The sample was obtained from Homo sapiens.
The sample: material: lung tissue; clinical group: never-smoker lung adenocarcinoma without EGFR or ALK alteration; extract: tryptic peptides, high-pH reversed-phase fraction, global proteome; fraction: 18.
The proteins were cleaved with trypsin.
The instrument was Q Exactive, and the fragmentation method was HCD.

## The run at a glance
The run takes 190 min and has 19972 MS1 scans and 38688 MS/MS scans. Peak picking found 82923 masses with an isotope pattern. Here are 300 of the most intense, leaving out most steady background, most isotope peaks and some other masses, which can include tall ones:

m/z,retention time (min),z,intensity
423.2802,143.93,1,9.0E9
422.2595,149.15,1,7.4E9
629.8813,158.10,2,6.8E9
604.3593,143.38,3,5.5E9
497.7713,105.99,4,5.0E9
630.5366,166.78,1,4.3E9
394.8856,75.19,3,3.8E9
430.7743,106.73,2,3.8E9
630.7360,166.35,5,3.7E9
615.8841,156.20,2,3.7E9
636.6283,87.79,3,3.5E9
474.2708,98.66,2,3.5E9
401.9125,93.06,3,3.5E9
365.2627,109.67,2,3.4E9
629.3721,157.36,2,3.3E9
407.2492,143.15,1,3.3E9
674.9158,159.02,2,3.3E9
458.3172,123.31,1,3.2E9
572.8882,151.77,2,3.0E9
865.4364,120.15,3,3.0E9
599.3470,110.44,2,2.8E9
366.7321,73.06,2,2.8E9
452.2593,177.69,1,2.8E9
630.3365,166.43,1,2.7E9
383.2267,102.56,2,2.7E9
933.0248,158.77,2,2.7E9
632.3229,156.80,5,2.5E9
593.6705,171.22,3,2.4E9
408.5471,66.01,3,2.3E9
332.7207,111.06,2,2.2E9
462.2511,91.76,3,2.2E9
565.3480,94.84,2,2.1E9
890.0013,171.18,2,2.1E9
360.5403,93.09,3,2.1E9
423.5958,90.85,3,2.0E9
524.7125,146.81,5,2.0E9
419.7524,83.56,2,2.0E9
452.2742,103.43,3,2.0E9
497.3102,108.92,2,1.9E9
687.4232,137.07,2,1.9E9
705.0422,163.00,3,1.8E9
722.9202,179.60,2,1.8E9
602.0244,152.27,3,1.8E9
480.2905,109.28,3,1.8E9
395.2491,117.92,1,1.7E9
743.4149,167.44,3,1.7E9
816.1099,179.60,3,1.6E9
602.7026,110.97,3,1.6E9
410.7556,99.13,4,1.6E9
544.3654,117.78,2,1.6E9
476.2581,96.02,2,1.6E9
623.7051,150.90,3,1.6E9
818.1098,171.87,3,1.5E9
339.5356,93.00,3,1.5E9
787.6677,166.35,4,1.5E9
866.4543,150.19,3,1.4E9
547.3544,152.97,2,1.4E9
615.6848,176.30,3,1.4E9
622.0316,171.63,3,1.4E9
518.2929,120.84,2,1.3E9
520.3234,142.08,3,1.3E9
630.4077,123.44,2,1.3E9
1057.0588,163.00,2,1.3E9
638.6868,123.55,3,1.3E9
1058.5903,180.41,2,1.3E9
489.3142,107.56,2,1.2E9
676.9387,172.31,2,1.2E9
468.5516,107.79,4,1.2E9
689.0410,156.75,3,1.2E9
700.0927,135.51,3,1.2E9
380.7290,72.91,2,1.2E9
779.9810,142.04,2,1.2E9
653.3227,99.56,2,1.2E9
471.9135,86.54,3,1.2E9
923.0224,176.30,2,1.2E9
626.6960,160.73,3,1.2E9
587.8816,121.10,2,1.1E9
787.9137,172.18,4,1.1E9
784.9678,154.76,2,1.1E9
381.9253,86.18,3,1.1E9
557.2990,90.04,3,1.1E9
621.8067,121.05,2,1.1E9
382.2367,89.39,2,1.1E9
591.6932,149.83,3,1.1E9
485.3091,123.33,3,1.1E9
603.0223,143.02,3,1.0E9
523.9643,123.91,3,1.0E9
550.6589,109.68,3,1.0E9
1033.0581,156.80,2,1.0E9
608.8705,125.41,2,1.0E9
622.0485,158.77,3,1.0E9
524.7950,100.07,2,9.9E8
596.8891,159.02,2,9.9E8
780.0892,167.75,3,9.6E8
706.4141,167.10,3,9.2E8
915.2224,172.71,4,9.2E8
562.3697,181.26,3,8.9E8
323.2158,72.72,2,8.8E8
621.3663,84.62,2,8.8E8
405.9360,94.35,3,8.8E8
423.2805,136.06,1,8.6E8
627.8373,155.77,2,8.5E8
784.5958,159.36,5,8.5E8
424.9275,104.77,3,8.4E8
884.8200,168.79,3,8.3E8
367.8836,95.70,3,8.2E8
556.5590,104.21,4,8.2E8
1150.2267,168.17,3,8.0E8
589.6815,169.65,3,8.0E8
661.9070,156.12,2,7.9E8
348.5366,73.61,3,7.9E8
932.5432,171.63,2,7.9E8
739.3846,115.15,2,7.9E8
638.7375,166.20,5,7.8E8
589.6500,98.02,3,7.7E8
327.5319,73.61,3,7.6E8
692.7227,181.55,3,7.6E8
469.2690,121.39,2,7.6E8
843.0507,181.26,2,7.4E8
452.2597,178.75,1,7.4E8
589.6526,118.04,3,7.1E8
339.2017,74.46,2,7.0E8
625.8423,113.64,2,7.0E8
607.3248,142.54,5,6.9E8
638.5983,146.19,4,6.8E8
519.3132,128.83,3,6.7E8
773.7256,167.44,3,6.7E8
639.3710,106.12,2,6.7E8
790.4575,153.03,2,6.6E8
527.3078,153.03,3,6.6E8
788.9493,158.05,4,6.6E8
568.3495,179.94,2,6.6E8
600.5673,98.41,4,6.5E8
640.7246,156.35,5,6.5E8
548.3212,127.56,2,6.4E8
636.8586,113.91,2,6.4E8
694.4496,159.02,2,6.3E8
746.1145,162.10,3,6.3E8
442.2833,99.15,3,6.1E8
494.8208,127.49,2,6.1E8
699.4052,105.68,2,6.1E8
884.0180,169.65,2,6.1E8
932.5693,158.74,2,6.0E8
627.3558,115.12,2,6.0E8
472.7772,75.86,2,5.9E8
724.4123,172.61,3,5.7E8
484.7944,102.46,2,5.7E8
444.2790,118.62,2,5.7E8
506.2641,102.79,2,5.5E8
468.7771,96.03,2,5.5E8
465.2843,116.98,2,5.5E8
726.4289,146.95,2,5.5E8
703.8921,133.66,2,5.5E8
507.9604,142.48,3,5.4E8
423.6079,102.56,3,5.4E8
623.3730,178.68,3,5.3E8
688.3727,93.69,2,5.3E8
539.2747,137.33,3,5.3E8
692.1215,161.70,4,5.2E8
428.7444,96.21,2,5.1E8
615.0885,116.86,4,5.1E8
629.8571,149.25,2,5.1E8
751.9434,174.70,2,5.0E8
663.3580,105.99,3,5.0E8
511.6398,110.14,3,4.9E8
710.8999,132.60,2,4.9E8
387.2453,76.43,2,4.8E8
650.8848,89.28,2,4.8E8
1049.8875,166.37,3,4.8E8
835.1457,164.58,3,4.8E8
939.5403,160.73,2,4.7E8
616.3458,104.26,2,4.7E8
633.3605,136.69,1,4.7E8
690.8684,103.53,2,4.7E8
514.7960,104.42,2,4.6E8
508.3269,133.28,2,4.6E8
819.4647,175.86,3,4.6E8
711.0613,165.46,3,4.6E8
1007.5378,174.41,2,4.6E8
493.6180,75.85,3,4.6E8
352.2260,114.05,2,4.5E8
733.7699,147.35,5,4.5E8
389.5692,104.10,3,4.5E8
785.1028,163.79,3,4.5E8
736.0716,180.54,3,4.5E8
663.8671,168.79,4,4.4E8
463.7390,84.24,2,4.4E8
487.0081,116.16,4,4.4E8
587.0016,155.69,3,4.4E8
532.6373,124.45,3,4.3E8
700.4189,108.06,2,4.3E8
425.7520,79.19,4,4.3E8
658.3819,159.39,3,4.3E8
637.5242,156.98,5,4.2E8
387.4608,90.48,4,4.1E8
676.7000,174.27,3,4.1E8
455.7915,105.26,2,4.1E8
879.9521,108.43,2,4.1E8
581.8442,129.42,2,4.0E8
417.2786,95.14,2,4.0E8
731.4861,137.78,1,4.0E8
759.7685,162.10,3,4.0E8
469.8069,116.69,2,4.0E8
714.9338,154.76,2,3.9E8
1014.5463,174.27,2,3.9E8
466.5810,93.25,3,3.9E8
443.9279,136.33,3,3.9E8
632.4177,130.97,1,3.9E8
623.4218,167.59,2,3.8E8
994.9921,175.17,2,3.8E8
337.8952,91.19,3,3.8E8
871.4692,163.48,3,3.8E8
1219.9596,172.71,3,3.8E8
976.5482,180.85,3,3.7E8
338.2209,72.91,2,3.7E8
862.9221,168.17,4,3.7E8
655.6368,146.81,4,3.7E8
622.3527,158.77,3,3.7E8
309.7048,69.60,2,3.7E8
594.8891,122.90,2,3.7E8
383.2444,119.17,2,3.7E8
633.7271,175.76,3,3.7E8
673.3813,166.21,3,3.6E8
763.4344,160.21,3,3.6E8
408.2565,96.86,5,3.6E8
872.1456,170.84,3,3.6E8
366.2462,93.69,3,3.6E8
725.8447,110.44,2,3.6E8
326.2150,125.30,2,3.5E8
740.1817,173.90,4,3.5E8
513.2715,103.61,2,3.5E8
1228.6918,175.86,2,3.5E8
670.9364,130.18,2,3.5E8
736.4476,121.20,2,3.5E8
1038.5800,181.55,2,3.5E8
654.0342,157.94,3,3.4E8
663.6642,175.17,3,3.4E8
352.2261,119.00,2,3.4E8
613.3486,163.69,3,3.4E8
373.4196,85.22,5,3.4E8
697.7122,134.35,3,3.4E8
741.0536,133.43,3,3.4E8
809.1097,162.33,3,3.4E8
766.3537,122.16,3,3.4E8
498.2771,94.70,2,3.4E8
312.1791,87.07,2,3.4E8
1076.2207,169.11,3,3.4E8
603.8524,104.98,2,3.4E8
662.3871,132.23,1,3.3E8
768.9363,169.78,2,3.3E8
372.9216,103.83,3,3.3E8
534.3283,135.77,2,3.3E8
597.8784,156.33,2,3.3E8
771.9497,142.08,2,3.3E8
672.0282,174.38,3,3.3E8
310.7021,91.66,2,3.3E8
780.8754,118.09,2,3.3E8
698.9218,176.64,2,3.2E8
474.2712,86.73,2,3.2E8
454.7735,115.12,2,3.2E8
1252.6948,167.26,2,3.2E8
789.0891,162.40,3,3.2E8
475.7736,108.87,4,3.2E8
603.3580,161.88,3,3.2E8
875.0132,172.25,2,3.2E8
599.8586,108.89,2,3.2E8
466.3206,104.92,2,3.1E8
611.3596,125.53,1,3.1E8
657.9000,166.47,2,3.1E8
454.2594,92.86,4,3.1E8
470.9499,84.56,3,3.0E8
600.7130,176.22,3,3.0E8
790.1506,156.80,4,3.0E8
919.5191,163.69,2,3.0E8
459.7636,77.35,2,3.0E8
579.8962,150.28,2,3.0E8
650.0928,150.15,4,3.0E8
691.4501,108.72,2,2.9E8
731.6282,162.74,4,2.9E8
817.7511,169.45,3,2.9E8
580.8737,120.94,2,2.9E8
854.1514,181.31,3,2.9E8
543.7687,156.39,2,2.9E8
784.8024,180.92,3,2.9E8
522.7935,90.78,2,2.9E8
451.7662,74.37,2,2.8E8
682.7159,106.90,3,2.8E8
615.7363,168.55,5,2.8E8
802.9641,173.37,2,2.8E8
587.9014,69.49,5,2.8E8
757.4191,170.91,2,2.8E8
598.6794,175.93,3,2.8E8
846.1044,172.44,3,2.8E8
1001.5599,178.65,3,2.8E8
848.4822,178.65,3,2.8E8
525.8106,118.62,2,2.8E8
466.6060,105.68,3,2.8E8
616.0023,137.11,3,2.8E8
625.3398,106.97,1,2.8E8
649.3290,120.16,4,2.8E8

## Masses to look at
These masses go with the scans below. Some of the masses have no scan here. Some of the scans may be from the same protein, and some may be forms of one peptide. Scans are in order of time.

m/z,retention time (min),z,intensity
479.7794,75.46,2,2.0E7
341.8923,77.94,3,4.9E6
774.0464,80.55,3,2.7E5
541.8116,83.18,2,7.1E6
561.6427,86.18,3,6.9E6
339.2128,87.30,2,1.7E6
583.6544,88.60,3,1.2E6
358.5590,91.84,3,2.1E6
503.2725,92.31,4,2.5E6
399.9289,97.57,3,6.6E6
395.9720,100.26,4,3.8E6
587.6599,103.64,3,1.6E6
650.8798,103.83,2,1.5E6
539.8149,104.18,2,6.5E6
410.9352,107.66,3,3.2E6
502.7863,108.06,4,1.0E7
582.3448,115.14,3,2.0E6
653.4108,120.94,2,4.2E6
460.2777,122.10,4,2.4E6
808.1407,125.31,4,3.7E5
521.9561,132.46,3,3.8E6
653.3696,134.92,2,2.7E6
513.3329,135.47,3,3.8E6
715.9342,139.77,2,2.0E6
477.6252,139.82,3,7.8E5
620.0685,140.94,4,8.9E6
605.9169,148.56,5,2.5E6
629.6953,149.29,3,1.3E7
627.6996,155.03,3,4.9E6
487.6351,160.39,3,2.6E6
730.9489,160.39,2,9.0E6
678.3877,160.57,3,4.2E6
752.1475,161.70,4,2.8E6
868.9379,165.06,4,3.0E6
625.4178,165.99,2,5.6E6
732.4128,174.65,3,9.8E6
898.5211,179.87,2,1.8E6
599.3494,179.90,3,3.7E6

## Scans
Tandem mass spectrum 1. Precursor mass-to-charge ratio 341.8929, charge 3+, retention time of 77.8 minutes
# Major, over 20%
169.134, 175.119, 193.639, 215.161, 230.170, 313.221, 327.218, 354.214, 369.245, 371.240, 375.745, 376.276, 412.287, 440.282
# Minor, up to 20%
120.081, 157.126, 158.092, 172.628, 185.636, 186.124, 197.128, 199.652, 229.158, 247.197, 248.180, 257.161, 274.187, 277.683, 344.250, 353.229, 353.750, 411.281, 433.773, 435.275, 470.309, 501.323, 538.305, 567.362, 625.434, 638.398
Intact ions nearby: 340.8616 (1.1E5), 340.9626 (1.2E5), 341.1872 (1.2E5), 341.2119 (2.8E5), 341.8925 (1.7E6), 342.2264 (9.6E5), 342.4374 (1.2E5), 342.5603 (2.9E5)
Sequences that fit:
* (tmt)-RAPVPVR [99%]
From: Interleukin enhancer-binding factor 3 (ILF3, Q12906)
Marked peaks:
175.119 y1
274.187 y2
371.240 y3
186.124 y3^2
470.309 y4
567.362 y5
638.398 y6
193.639 b1^2
229.158 b2^2
277.683 b3^2
327.218 b4^2
375.745 b5^2
158.092 y1-17
257.161 y2-17
353.229 y3-18
354.214 y3-17
440.282 b2-17
169.134 int. PV-28
197.128 int. PV
230.170 intact tag

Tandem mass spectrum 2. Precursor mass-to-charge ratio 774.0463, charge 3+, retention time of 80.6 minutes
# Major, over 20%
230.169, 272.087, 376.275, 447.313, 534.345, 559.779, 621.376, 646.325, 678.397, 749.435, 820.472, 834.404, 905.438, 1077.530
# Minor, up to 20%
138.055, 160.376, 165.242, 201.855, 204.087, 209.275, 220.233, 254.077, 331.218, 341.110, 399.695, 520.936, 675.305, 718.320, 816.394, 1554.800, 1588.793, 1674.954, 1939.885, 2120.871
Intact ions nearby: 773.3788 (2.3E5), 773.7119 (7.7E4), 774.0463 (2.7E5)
Sequences that fit: no confident match

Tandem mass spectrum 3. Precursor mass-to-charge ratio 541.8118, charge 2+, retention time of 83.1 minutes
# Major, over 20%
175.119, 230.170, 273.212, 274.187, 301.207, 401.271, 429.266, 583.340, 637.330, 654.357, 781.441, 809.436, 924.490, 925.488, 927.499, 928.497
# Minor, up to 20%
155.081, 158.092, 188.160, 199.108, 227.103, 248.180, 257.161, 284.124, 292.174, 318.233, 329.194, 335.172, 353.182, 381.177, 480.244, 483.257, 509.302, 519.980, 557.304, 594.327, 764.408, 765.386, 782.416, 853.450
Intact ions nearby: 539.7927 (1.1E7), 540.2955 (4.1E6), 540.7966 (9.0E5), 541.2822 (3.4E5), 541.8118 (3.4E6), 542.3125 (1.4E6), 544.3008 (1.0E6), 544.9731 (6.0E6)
Sequences that fit:
* (tmt)-AQPGPEVR [99%]
From: RNA polymerase II subunit A C-terminal domain phosphatase (CTDP1, Q9Y5B0)
Marked peaks:
175.119 y1
274.187 y2
557.304 y5
654.357 y6
782.416 y7
301.207 b1
429.266 b2
583.340 b4
809.436 b6
158.092 y1-17
257.161 y2-17
483.257 y4-17
637.330 y6-17
764.408 y7-18
765.386 y7-17
273.212 a1
401.271 a2
781.441 a6
155.081 int. PG
199.108 int. PE-28
227.103 int. PE
284.124 int. GPE
381.177 int. PGPE
480.244 int. PGPEV
230.170 intact tag

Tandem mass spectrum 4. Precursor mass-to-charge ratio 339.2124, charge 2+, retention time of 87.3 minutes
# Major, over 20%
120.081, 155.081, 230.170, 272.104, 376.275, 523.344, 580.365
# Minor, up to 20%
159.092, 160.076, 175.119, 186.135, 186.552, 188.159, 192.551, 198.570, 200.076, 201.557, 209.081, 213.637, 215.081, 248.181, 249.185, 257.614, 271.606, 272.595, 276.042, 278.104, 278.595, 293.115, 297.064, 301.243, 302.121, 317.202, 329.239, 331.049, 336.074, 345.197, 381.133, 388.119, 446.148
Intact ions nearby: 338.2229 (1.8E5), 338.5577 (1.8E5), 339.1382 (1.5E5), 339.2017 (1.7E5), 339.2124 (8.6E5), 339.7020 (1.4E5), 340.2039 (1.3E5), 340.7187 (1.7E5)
Sequences that fit: unknown

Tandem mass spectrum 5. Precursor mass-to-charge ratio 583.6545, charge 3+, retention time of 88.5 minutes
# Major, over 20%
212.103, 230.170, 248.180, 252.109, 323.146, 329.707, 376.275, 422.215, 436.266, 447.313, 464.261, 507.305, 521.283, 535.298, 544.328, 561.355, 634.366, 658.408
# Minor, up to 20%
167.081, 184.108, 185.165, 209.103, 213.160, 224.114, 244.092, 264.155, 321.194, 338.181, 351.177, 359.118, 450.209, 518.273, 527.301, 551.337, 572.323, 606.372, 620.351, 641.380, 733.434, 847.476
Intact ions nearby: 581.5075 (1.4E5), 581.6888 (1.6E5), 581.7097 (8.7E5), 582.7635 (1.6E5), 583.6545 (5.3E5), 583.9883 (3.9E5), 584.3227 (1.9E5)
Sequences that fit:
* IVNHAVVNEDPNAK(tmt) [99%]
From: Kinesin-like protein KIF13A (KIF13A, Q9H1H9)
Marked peaks:
376.275 y1
447.313 y2
561.355 y3
658.408 y4
329.707 y4^2
213.160 b2
464.261 b4
535.298 b5
634.366 b6
733.434 b7
847.476 b8
544.328 y3-17
641.380 y4-17
321.194 y4-17^2
518.273 b5-17
185.165 a2
436.266 a4
507.305 a5
606.372 a6
184.108 int. PN-28
209.103 int. HA
212.103 int. PN
224.114 int. NH-28
244.092 int. NE
252.109 int. NH
323.146 int. NHA
351.177 int. VNH
359.118 int. NED
422.215 int. VNHA
230.170 intact tag

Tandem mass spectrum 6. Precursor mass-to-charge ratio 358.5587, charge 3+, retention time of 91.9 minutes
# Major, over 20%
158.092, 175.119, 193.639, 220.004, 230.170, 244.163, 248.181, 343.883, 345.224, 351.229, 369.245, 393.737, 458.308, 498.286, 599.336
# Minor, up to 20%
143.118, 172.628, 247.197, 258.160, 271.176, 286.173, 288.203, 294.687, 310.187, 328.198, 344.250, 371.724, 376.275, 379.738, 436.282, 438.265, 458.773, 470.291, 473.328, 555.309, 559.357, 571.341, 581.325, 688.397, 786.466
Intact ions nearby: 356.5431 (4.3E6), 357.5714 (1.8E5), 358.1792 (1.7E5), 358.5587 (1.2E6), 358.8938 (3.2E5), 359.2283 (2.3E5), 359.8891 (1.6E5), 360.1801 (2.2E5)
Sequences that fit:
* (tmt)-RETLGLR [99%]
From: Rootletin (CROCC, Q5TZA2)
Marked peaks:
175.119 y1
288.203 y2
345.224 y3
458.308 y4
559.357 y5
688.397 y6
193.639 b1^2
258.160 b2^2
786.466 b5
393.737 b5^2
158.092 y1-17
271.176 y2-17
328.198 y3-17
498.286 b2-17
599.336 b3-17
230.170 intact tag

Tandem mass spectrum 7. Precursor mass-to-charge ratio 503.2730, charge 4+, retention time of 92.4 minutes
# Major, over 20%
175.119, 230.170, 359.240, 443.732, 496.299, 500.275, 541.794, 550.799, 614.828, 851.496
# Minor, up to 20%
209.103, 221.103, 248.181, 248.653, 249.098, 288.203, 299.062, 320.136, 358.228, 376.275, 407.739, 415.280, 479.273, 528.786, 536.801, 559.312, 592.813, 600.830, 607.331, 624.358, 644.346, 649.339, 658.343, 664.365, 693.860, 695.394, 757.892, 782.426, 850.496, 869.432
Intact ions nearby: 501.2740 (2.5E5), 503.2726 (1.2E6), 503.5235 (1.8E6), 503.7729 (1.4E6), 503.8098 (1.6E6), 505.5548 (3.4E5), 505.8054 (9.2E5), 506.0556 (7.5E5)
Sequences that fit:
* (tmt)-QQREDITQSAQHALR [99%]
From: Interleukin enhancer-binding factor 3 (ILF3, Q12906)
Marked peaks:
175.119 y1
288.203 y2
359.240 y3
496.299 y4
248.653 y4^2
624.358 y5
695.394 y6
782.426 y7
358.228 b1
443.732 b5^2
500.275 b6^2
550.799 b7^2
614.828 b8^2
658.343 b9^2
693.860 b10^2
757.892 b11^2
479.273 y4-17
607.331 y5-17
869.432 b5-17
541.794 b7-18^2
649.339 b9-18^2
209.103 int. HA
230.170 intact tag

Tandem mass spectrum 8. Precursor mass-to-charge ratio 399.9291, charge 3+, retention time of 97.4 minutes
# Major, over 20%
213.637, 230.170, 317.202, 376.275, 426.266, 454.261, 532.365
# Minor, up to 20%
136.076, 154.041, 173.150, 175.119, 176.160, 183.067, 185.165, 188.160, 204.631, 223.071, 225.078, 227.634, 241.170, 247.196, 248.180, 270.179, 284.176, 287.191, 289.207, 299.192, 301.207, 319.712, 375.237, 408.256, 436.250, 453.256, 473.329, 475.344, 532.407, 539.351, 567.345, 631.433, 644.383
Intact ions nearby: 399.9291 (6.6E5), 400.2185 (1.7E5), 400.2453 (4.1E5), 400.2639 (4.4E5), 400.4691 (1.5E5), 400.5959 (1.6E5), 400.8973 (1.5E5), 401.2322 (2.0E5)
Sequences that fit:
* (tmt)-SHLVGVK(tmt) [85%]
Marked peaks:
376.275 y1
475.344 y2
532.365 y3
631.433 y4
317.202 b1
454.261 b2
227.634 b2^2
567.345 b3
284.176 b3^2
436.250 b2-18
289.207 a1
426.266 a2
539.351 a3
270.179 int. LVG
230.170 intact tag

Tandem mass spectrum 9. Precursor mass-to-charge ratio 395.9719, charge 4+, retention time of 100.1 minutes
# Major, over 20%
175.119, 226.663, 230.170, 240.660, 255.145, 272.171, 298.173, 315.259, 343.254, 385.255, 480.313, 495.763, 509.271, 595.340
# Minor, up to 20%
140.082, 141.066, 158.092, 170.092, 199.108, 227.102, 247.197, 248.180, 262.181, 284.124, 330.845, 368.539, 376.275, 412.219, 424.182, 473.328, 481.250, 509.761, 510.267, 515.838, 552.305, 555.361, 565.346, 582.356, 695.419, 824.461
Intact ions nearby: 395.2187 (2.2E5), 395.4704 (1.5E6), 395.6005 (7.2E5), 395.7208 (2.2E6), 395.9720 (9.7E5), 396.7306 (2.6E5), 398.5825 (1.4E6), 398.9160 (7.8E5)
Sequences that fit:
* (tmt)-LHDPEGM(ox)GIIPR as its M+1 isotope [85%]
From: Kinesin-1 heavy chain (KIF5B, P33176)
Marked peaks:
175.119 y1
272.171 y2
385.255 y3
555.361 y5
343.254 b1
480.313 b2
240.660 b2^2
595.340 b3
298.173 b3^2
158.092 y1-17
255.145 y2-17
695.419 y7-64
824.461 y8-64
315.259 a1
199.108 int. PE-28
227.102 int. PE
284.124 int. PEG
230.170 intact tag

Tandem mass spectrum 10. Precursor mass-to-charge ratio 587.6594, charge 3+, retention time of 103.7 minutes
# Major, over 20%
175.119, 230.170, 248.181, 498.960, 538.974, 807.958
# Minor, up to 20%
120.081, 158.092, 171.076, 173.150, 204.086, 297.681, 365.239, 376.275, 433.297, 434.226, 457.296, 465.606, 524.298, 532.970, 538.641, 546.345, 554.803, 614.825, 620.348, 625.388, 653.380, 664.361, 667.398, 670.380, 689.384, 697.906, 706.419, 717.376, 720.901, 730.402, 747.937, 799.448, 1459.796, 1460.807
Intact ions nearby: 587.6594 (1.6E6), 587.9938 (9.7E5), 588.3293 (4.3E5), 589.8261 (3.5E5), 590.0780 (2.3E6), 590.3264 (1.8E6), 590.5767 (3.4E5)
Sequences that fit: no peptide assigned

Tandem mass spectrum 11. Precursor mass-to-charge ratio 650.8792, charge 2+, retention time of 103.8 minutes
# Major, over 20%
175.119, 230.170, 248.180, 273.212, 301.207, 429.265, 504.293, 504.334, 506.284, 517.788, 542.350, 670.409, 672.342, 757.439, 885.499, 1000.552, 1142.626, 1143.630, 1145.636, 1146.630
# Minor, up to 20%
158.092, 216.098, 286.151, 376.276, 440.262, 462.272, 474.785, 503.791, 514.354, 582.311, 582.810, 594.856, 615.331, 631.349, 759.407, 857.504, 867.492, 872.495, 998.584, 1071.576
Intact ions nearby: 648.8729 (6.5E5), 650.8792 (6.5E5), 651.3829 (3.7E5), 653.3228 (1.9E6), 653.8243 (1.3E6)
Sequences that fit:
* (tmt)-AQLQSQLQR [99%]
From: Rootletin (CROCC, Q5TZA2)
Marked peaks:
175.119 y1
631.349 y5
759.407 y6
872.495 y7
1000.552 y8
301.207 b1
429.265 b2
542.350 b3
670.409 b4
757.439 b5
885.499 b6
998.584 b7
158.092 y1-17
286.151 y2-17
867.492 b6-18
273.212 a1
514.354 a3
857.504 a6
230.170 intact tag

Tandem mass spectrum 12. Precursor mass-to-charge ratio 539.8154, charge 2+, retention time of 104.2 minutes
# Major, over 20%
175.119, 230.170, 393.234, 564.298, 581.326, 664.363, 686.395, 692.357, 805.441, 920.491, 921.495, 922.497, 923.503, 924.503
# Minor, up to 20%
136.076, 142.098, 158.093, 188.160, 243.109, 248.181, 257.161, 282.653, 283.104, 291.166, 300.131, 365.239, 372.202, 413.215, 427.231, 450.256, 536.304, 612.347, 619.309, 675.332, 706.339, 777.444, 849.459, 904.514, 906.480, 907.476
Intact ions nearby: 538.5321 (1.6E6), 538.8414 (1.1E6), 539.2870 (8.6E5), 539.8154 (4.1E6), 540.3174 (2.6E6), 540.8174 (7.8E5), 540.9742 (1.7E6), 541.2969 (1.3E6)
Sequences that fit:
* (tmt)-YGNQLVR [99%]
From: DNA replication licensing factor MCM7 (MCM7, P33993)
Marked peaks:
175.119 y1
686.395 y6
393.234 b1
450.256 b2
564.298 b3
692.357 b4
805.441 b5
904.514 b6
158.093 y1-17
257.161 y2-17
612.347 y5-17
675.332 b4-17
365.239 a1
536.304 a3
664.363 a4
777.444 a5
243.109 int. NQ
300.131 int. GNQ
413.215 int. GNQL
136.076 imm. Y
230.170 intact tag

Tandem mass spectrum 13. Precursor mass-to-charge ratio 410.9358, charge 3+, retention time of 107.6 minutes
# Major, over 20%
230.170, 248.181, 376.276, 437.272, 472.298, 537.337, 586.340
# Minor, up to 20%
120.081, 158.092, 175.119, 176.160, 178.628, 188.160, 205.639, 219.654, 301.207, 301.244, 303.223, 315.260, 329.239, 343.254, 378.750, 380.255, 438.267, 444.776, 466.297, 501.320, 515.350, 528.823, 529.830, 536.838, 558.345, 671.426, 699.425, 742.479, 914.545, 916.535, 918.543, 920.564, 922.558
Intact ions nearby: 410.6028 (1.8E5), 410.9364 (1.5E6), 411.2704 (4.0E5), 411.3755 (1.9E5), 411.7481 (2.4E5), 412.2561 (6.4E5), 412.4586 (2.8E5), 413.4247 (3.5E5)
Sequences that fit:
* (tmt)-LSTALARLR as its M+1 isotope [40%]
* (tmt)-ITGTPRK(tmt) [10%]
More than one sequence is compatible with the scan.
From: DNA replication licensing factor MCM7 (MCM7, P33993), if the peptide is right
Marked peaks (first sequence):
175.119 y1
515.350 y4
343.254 b1
158.092 y1-17
315.260 a1
230.170 intact tag

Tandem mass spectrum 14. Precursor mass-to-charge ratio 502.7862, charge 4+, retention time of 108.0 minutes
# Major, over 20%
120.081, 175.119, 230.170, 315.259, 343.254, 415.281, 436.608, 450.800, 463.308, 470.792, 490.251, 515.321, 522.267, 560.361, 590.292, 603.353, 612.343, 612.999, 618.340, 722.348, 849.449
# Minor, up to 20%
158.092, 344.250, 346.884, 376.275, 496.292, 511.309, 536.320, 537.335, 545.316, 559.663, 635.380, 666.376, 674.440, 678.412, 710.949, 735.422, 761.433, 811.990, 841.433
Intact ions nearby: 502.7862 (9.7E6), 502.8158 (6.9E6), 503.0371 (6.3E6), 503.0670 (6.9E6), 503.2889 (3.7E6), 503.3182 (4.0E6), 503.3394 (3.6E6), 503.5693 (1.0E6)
Sequences that fit:
* (tmt)-LK(tmt)EAETRAEFAER [99%]
From: Tropomyosin alpha-1 chain (TPM1, P09493) (or a close relative)
Marked peaks:
175.119 y1
522.267 y4
722.348 y6
490.251 y8^2
590.292 y10^2
343.254 b1
415.281 b3^2
450.800 b4^2
515.321 b5^2
496.292 b9^3
545.316 b10^3
158.092 y1-17
635.380 b7-17^2
735.422 b9-17^2
315.259 a1
120.081 imm. F
230.170 intact tag

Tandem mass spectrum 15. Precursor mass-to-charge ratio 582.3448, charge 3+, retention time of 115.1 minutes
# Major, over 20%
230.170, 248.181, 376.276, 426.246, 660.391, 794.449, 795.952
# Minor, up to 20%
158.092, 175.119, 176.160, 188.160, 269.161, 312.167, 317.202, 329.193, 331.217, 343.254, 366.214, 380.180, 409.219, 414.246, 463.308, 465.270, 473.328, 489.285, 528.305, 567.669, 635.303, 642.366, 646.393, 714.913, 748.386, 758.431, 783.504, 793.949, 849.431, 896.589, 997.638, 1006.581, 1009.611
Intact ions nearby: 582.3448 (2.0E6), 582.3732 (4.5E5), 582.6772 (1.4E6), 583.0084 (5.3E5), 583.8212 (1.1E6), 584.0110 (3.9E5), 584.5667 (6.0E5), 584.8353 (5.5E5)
Sequences that fit:
* (tmt)-SC(cam)GTLTLK(tmt)PPGR [99%]
From: Importin-4 (IPO4, Q8TEX9)
Marked peaks:
175.119 y1
329.193 y3
426.246 y4
783.504 y5
896.589 y6
997.638 y7
714.913 y11^2
317.202 b1
635.303 b4
748.386 b5
849.431 b6
660.391 b8^2
158.092 y1-17
312.167 y3-17
409.219 y4-17
230.170 intact tag

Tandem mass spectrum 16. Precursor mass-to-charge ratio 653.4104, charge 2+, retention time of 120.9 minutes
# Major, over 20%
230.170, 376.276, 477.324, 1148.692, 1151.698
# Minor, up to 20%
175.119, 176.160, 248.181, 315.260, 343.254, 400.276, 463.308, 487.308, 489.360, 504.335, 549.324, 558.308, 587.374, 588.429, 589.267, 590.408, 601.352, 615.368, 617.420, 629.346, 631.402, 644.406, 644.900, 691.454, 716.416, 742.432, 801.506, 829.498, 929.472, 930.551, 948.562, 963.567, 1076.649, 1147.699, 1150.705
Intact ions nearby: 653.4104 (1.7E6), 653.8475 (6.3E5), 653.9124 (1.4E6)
Sequences that fit:
* (tmt)-LGSQTLTK(tmt) [99%]
From: GTPase IMAP family member 2 (GIMAP2, Q9UG22)
Marked peaks:
376.276 y1
477.324 y2
590.408 y3
691.454 y4
963.567 y7
343.254 b1
400.276 b2
487.308 b3
615.368 b4
716.416 b5
829.498 b6
930.551 b7
801.506 y5-18
315.260 a1
587.374 a4
644.406 p-18^2
644.900 p-17^2
230.170 intact tag

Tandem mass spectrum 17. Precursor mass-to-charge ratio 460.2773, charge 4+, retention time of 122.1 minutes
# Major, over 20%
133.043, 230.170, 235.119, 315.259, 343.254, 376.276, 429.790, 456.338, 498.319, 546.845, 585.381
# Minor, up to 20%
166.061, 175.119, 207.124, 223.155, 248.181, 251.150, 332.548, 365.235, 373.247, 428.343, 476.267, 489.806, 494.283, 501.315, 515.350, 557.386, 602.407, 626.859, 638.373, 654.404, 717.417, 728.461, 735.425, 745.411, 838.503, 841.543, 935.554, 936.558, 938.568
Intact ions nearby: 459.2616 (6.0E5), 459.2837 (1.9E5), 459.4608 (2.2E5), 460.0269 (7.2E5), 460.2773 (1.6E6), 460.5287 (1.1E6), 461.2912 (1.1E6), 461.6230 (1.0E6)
Sequences that fit:
* (tmt)-LLEC(cam)PHLNVRK(tmt) as its M+1 isotope [99%]
From: Importin-4 (IPO4, Q8TEX9)
Marked peaks:
376.276 y1
373.247 y4^2
429.790 y5^2
498.319 y6^2
332.548 y6^3
546.845 y7^2
626.859 y8^2
343.254 b1
456.338 b2
585.381 b3
745.411 b4
515.350 y2-17
728.461 y4-17
841.543 y5-17
489.806 y6-17^2
315.259 a1
428.343 a2
557.386 a3
717.417 a4
207.124 int. PH-28
223.155 int. HL-28
235.119 int. PH
251.150 int. HL
133.043 imm. C(cam)
230.170 intact tag

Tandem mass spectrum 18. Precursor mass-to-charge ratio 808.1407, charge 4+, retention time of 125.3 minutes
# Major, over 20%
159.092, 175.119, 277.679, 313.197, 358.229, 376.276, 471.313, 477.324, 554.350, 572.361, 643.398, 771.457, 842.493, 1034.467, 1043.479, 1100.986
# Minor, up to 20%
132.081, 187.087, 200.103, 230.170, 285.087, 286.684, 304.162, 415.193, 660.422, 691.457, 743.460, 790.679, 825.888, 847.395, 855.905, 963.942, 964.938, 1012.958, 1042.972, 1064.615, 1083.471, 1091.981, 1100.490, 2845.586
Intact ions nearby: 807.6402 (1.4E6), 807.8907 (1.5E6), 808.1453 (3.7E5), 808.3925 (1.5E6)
Sequences that fit:
* (tmt)-QITAQAWDGTTDYQVEETSREREER as its M+2 isotope [99%]
From: 17S U2 SnRNP complex component HTATSF1 (HTATSF1, O43719)
Marked peaks:
175.119 y1
304.162 y2
855.905 y13^2
963.942 y15^2
1042.972 y17^2
1100.490 y18^2
358.229 b1
471.313 b2
572.361 b3
643.398 b4
771.457 b5
842.493 b6
415.193 y3-18
847.395 y13-17^2
1034.467 y17-17^2
1091.981 y18-17^2
554.350 b3-18
743.460 a5
200.103 int. AQ
159.092 imm. W
230.170 intact tag
1043.479 y17^2 isotope
1100.986 y18^2 isotope

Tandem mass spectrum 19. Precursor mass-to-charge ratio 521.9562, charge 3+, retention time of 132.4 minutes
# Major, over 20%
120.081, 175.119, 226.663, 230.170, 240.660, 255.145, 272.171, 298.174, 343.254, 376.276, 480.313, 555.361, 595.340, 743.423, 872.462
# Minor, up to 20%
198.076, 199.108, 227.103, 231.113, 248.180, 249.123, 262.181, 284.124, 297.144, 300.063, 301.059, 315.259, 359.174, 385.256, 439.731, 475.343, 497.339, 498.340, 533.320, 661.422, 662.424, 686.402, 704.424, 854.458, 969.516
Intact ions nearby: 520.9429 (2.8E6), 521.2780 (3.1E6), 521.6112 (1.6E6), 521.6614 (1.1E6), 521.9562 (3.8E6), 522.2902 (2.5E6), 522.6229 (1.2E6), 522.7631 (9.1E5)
Sequences that fit:
* (tmt)-LHDPEGMGIIPR [99%]
From: Kinesin-1 heavy chain (KIF5B, P33176)
Marked peaks:
175.119 y1
272.171 y2
385.256 y3
498.340 y4
555.361 y5
686.402 y6
743.423 y7
872.462 y8
969.516 y9
343.254 b1
480.313 b2
240.660 b2^2
595.340 b3
298.174 b3^2
439.731 b6^2
255.145 y2-17
854.458 y8-18
315.259 a1
199.108 int. PE-28
227.103 int. PE
284.124 int. PEG
359.174 int. GMGI
230.170 intact tag

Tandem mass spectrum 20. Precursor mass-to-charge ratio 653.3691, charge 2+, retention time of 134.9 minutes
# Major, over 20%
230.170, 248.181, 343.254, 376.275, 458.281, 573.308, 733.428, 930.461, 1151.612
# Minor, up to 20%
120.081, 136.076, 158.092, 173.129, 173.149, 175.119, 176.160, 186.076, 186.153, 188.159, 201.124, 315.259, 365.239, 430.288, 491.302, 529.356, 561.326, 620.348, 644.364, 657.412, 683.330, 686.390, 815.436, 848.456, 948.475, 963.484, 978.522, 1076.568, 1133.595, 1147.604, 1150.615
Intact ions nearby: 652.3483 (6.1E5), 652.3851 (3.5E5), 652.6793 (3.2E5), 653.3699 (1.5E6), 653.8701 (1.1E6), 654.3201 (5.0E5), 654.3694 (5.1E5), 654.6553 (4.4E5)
Sequences that fit:
* (tmt)-IDDLEDK(tmt) [99%]
From: a variant or close relative of Tropomyosin alpha-1 chain (TPM1, P09493)
Marked peaks:
376.275 y1
491.302 y2
620.348 y3
733.428 y4
848.456 y5
963.484 y6
343.254 b1
458.281 b2
573.308 b3
686.390 b4
815.436 b5
930.461 b6
315.259 a1
430.288 a2
644.364 p-18^2
230.170 intact tag

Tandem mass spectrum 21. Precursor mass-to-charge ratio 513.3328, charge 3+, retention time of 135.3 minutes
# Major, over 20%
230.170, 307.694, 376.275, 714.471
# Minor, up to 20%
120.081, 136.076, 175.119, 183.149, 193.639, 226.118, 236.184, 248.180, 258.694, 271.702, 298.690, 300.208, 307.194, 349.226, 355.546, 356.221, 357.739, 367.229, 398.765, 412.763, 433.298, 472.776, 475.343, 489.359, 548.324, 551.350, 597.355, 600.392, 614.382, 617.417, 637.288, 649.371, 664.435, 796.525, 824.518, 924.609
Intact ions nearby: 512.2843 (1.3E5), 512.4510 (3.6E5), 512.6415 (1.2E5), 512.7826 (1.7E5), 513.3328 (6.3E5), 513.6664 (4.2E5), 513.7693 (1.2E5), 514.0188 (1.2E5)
Sequences that fit:
* (tmt)-RLDPIPQLK(tmt) [99%]
From: Store-operated calcium entry-associated regulatory factor (SARAF, Q96BY9)
Marked peaks:
376.275 y1
489.359 y2
617.417 y3
714.471 y4
357.739 y4^2
924.609 y6
193.639 b1^2
614.382 b3
307.694 b3^2
356.221 b4^2
824.518 b5
412.763 b5^2
600.392 y3-17
349.226 y4-17^2
597.355 b3-17
298.690 b3-18^2
796.525 a5
226.118 int. PQ
230.170 intact tag

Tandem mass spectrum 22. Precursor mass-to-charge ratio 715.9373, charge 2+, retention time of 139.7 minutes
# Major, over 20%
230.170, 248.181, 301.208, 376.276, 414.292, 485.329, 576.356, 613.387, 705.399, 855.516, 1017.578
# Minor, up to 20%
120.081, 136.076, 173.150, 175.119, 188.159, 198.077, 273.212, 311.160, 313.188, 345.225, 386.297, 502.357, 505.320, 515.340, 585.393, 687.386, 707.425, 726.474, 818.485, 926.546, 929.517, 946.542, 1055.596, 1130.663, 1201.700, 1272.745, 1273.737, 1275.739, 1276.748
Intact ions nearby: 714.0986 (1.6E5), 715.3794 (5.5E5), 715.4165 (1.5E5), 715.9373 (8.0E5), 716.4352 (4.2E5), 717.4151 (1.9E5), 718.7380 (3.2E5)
Sequences that fit:
* (tmt)-ALAQLEAEK(tmt) [99%]
From: Rootletin (CROCC, Q5TZA2)
Marked peaks:
376.276 y1
505.320 y2
576.356 y3
705.399 y4
818.485 y5
946.542 y6
1017.578 y7
1130.663 y8
301.208 b1
414.292 b2
485.329 b3
613.387 b4
726.474 b5
855.516 b6
926.546 b7
1055.596 b8
687.386 y4-18
929.517 y6-17
273.212 a1
386.297 a2
585.393 a4
707.425 p-17^2
313.188 int. LAQ
230.170 intact tag

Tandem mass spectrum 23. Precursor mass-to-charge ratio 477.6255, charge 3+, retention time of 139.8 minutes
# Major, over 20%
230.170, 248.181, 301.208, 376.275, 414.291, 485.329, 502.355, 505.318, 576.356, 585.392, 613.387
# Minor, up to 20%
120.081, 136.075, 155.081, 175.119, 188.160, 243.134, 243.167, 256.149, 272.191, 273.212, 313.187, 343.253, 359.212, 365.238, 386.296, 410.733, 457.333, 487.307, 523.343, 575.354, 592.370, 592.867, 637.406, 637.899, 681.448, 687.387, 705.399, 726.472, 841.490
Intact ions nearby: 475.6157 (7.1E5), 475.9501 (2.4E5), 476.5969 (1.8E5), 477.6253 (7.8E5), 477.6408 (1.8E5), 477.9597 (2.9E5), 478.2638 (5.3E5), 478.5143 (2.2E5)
The same neutral mass as scan 22, in a different charge state and at about the same time. Shared peaks include that scan's b2, b3, b4, b5, y1, y2, y3 and y4.
Sequences that fit:
* (tmt)-ALAQLEAEK(tmt) [99%]
From: Rootletin (CROCC, Q5TZA2)
Marked peaks:
376.275 y1
505.318 y2
576.356 y3
705.399 y4
301.208 b1
414.291 b2
485.329 b3
613.387 b4
726.472 b5
487.307 y2-18
687.387 y4-18
273.212 a1
386.296 a2
457.333 a3
585.392 a4
243.134 int. LE
313.187 int. LAQ
230.170 intact tag

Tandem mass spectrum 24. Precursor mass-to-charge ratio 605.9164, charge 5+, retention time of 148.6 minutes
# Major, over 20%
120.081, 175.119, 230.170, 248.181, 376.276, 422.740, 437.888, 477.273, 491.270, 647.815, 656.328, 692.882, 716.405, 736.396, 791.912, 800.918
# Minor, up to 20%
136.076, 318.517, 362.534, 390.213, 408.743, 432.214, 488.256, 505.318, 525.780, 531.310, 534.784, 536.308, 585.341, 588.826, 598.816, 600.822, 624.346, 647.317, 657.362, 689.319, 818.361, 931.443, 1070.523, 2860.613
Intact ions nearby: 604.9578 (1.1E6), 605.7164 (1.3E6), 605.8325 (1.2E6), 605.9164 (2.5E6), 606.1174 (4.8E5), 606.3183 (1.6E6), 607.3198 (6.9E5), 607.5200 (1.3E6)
Sequences that fit:
* (tmt)-LRDTEHSQDLESALIRLEEEQQR as its M+1 isotope [99%]
From: Rootletin (CROCC, Q5TZA2)
Marked peaks:
175.119 y1
689.319 y5
818.361 y6
931.443 y7
600.822 y9^2
657.362 y10^2
692.882 y11^2
736.396 y12^2
800.918 y13^2
422.740 b5^2
491.270 b6^2
534.784 b7^2
598.816 b8^2
656.328 b9^2
437.888 b9^3
1070.523 y8-17
791.912 y13-18^2
525.780 b7-18^2
647.317 b9-18^2
647.815 b9-17^2
230.170 intact tag

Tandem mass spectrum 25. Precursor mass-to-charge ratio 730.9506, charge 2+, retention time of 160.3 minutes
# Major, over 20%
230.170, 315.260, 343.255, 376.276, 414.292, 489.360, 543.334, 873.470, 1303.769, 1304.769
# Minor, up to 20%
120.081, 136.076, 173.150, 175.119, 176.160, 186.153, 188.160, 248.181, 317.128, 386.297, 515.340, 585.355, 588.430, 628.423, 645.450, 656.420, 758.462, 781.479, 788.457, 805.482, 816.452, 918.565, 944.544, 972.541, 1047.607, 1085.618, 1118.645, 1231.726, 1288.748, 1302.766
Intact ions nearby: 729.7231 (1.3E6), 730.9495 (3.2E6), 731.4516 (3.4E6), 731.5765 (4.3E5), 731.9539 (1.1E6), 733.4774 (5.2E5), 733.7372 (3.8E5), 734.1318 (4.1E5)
Sequences that fit:
* (tmt)-LAELC(cam)GVLK(tmt) [99%]
From: Importin-4 (IPO4, Q8TEX9)
Marked peaks:
376.276 y1
489.360 y2
588.430 y3
645.450 y4
805.482 y5
918.565 y6
1047.607 y7
1118.645 y8
343.255 b1
414.292 b2
543.334 b3
656.420 b4
816.452 b5
873.470 b6
972.541 b7
1085.618 b8
628.423 y4-17
788.457 y5-17
315.260 a1
386.297 a2
515.340 a3
944.544 a7
317.128 int. C(cam)GV
230.170 intact tag

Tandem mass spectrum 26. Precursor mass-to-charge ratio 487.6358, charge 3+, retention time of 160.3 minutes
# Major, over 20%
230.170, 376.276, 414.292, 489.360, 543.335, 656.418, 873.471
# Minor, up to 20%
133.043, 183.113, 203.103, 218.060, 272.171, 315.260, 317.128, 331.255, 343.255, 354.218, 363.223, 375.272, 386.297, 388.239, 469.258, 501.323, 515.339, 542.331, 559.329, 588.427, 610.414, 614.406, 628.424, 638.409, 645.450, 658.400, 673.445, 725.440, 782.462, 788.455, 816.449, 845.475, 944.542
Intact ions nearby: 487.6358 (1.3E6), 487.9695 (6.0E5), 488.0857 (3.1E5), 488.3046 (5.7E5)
Same neutral mass as scan 25, in a different charge state and at about the same time. Shared peaks include scan 25's b3, b4, b5, b6, y1, y2, y3 and y4.
Sequences that fit:
* (tmt)-LAELC(cam)GVLK(tmt) [99%]
From: Importin-4 (IPO4, Q8TEX9)
Marked peaks:
376.276 y1
489.360 y2
588.427 y3
645.450 y4
343.255 b1
414.292 b2
543.335 b3
656.418 b4
816.449 b5
873.471 b6
628.424 y4-17
788.455 y5-17
638.409 b4-18
315.260 a1
386.297 a2
515.339 a3
845.475 a6
218.060 int. C(cam)G
317.128 int. C(cam)GV
133.043 imm. C(cam)
230.170 intact tag

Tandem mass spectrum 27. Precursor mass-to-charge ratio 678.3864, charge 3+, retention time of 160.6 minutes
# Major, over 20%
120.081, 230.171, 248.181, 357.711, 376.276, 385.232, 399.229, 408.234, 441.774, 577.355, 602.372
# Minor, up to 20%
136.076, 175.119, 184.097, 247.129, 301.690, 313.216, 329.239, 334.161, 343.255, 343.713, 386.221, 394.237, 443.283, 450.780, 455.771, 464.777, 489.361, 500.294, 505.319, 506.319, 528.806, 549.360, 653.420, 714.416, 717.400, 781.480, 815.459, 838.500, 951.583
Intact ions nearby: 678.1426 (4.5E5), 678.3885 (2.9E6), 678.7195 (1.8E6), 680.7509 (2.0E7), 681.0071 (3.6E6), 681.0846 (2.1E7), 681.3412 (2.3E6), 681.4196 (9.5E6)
Sequences that fit:
* (tmt)-LYAHTIAGFLDPEK(tmt) [99%]
From: RNA polymerase II subunit A C-terminal domain phosphatase (CTDP1, Q9Y5B0)
Marked peaks:
376.276 y1
505.319 y2
602.372 y3
301.690 y3^2
717.400 y4
343.255 b1
506.319 b2
577.355 b3
714.416 b4
357.711 b4^2
815.459 b5
408.234 b5^2
464.777 b6^2
500.294 b7^2
528.806 b8^2
399.229 b5-18^2
455.771 b6-18^2
549.360 a3
120.081 imm. F
136.076 imm. Y
230.171 intact tag

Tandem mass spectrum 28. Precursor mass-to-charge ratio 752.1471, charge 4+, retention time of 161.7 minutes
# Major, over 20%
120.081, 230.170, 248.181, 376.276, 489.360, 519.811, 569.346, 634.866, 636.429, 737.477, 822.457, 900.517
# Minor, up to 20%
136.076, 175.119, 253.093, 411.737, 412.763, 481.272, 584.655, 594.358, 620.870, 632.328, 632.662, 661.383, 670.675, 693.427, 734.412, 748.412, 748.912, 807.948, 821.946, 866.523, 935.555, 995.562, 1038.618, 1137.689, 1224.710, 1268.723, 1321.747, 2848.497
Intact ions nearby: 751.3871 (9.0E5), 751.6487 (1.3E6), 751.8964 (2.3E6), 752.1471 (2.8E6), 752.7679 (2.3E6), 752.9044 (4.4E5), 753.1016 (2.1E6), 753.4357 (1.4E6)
Sequences that fit:
* (tmt)-LQYNEK(tmt)SC(cam)SELQ(deam)EELVM(ox)AK(tmt) as its M+2 isotope [50%]
* (tmt)-LQYNEK(tmt)SC(cam)SELQEELVM(ox)AK(tmt) as its M+3 isotope [15%]
Either deamidation, or the instrument picked a heavier isotope.
From: Coiled-coil domain-containing protein 171 (CCDC171, Q6TFL3), if the peptide is right
Marked peaks (first sequence):
376.276 y1
594.358 y3
693.427 y4
935.555 y6
748.412 b4
1321.747 b7
661.383 b7^2
136.076 imm. Y
230.170 intact tag

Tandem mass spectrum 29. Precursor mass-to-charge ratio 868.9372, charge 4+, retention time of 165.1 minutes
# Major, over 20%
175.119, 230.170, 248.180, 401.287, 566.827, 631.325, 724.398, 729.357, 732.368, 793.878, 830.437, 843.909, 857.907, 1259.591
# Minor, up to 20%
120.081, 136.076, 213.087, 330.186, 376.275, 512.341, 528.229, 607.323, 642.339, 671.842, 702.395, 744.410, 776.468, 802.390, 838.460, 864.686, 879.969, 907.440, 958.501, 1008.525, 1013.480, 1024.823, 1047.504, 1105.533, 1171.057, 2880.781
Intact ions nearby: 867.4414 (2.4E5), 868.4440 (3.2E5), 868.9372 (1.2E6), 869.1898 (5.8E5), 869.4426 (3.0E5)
Sequences that fit:
* (tmt)-SGERPVTAGEEDEQVPDSIDAREIFDLIR [90%]
From: Cytosolic iron-sulfur assembly component 2B (CIAO2B, Q9Y3D0)
Marked peaks:
175.119 y1
401.287 y3
776.468 y6
566.827 y9^2
724.398 y12^2
830.437 y14^2
879.969 y15^2
1008.525 y17^2
330.186 b4^2
607.323 b10^2
671.842 b11^2
729.357 b12^2
793.878 b13^2
857.907 b14^2
907.440 b15^2
1013.480 b17^2
1171.057 b20^2
1024.823 b26^3
642.339 b4-17
838.460 b6-17
864.686 p-17^4
213.087 int. PD
528.229 int. PDSID
120.081 imm. F
230.170 intact tag

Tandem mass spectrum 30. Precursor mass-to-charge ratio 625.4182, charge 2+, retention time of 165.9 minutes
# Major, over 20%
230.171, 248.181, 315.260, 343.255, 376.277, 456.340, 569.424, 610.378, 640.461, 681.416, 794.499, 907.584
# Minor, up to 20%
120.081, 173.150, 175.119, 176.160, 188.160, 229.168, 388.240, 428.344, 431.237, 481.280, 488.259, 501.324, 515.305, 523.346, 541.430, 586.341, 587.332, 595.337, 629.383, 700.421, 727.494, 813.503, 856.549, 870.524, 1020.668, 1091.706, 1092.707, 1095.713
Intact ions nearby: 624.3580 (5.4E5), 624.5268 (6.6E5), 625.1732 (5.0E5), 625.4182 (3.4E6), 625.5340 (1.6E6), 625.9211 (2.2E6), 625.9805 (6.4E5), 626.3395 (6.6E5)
Sequences that fit:
* (tmt)-LLLASFK(tmt) [99%]
From: Syntaxin-8 (STX8, Q9UNK0)
Marked peaks:
376.277 y1
523.346 y2
610.378 y3
681.416 y4
794.499 y5
907.584 y6
343.255 b1
456.340 b2
569.424 b3
640.461 b4
727.494 b5
856.549 b6-18
315.260 a1
428.344 a2
541.430 a3
120.081 imm. F
230.171 intact tag

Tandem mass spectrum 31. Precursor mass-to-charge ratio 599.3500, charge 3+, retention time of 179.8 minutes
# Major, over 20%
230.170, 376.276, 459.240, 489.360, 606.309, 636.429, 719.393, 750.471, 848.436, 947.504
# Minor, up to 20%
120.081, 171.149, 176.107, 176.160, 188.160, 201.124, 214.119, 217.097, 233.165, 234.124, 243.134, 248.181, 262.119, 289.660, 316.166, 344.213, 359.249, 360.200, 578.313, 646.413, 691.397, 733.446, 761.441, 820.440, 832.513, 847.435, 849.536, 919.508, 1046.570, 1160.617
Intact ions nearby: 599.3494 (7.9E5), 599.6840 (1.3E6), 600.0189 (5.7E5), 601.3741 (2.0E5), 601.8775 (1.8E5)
Sequences that fit:
* (tmt)-NDFLEVVNFLK(tmt) [99%]
From: Protein-associating with the carboxyl-terminal domain of ezrin (SCYL3, Q8IZE3)
Marked peaks:
376.276 y1
489.360 y2
636.429 y3
750.471 y4
849.536 y5
344.213 b1
459.240 b2
606.309 b3
719.393 b4
848.436 b5
947.504 b6
1046.570 b7
1160.617 b8
359.249 y1-17
733.446 y4-17
832.513 y5-17
578.313 a3
691.397 a4
820.440 a5
919.508 a6
214.119 int. VN
234.124 int. NF-28
243.134 int. LE
262.119 int. NF
120.081 imm. F
230.170 intact tag

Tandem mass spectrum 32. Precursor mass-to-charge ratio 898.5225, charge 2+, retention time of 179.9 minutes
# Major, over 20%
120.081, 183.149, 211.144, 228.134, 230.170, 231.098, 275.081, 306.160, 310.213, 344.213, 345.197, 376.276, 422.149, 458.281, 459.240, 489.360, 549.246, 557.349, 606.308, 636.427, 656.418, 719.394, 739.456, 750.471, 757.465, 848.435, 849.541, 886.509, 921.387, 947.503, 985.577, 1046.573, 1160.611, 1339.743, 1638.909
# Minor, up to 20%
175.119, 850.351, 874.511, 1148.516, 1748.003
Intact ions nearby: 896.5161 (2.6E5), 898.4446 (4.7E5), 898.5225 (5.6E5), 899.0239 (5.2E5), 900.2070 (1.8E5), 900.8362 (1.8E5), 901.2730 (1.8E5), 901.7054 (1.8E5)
The same neutral mass as scan 31, in a different charge state and at about the same time. Recurring here: that scan's b6, b7, b8, y1, y2, y3, y4 and y5.
Sequences that fit:
* (tmt)-NDFLEVVNFLK(tmt) [99%]
From: Protein-associating with the carboxyl-terminal domain of ezrin (SCYL3, Q8IZE3)
Marked peaks:
376.276 y1
489.360 y2
636.427 y3
750.471 y4
849.541 y5
344.213 b1
459.240 b2
606.308 b3
719.394 b4
848.435 b5
947.503 b6
1046.573 b7
1160.611 b8
120.081 imm. F
230.170 intact tag

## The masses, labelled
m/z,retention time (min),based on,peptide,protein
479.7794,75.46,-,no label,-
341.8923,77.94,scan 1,(tmt)-RAPVPVR,ILF3
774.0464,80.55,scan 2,no label,-
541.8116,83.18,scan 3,(tmt)-AQPGPEVR,CTDP1
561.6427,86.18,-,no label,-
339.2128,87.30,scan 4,no label,-
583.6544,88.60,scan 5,IVNHAVVNEDPNAK(tmt),KIF13A
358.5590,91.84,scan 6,(tmt)-RETLGLR,CROCC
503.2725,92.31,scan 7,(tmt)-QQREDITQSAQHALR,ILF3
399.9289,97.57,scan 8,(tmt)-SHLVGVK(tmt),-
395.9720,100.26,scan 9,(tmt)-LHDPEGM(ox)GIIPR as its M+1 isotope,KIF5B
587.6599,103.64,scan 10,no label,-
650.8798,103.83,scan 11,(tmt)-AQLQSQLQR,CROCC
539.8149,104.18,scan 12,(tmt)-YGNQLVR,MCM7
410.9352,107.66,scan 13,(tmt)-LSTALARLR as its M+1 isotope (only a guess),"MCM7, if the peptide is right"
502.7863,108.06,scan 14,(tmt)-LK(tmt)EAETRAEFAER,TPM1 (or a close relative)
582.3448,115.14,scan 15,(tmt)-SC(cam)GTLTLK(tmt)PPGR,IPO4
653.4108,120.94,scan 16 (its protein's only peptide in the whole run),(tmt)-LGSQTLTK(tmt),GIMAP2 (rests on one peptide)
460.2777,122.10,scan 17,(tmt)-LLEC(cam)PHLNVRK(tmt) as its M+1 isotope,IPO4
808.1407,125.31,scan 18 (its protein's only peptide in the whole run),(tmt)-QITAQAWDGTTDYQVEETSREREER as its M+2 isotope,HTATSF1 (rests on one peptide)
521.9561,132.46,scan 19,(tmt)-LHDPEGMGIIPR,KIF5B
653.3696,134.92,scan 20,(tmt)-IDDLEDK(tmt),a variant or close relative of TPM1
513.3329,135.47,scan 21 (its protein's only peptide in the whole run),(tmt)-RLDPIPQLK(tmt),SARAF (rests on one peptide)
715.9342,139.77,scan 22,(tmt)-ALAQLEAEK(tmt),CROCC
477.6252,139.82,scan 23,(tmt)-ALAQLEAEK(tmt),CROCC
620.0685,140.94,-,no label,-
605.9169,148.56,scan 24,(tmt)-LRDTEHSQDLESALIRLEEEQQR as its M+1 isotope,CROCC
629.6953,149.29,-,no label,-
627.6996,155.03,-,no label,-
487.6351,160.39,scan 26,(tmt)-LAELC(cam)GVLK(tmt),IPO4
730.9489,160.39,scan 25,(tmt)-LAELC(cam)GVLK(tmt),IPO4
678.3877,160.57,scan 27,(tmt)-LYAHTIAGFLDPEK(tmt),CTDP1
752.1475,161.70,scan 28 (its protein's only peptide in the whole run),(tmt)-LQYNEK(tmt)SC(cam)SELQ(deam)EELVM(ox)AK(tmt) as its M+2 isotope (uncertain),"CCDC171, if the peptide is right (rests on one peptide)"
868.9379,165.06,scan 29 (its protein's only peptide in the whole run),(tmt)-SGERPVTAGEEDEQVPDSIDAREIFDLIR,CIAO2B (rests on one peptide)
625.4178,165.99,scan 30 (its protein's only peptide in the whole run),(tmt)-LLLASFK(tmt),STX8 (rests on one peptide)
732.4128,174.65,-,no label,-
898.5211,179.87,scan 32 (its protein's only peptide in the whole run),(tmt)-NDFLEVVNFLK(tmt),SCYL3 (rests on one peptide)
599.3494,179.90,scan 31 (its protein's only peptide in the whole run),(tmt)-NDFLEVVNFLK(tmt),SCYL3 (rests on one peptide)

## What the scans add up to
- Scans 1 and 7: 2 peptides of Interleukin enhancer-binding factor 3 (ILF3, Q12906). These scans cover residues 309-323 and 603-609 of its 894 residues.
- Scans 3 and 27: 2 peptides of RNA polymerase II subunit A C-terminal domain phosphatase (CTDP1, Q9Y5B0). These scans cover residues 251-264 and 765-772 of its 961 residues.
- Scans 6, 11, 22, 23 and 24: 4 peptides of Rootletin (CROCC, Q5TZA2). These scans cover residues 206-228, 1014-1022, 1322-1328 and 1853-1861 of its 2017 residues.
- Scans 14 and 20: 2 peptides of Tropomyosin alpha-1 chain (TPM1, P09493) or of its close relatives.
- Scans 15, 17, 25 and 26: 3 peptides of Importin-4 (IPO4, Q8TEX9). These scans cover residues 705-715 and 781-801 of its 1081 residues.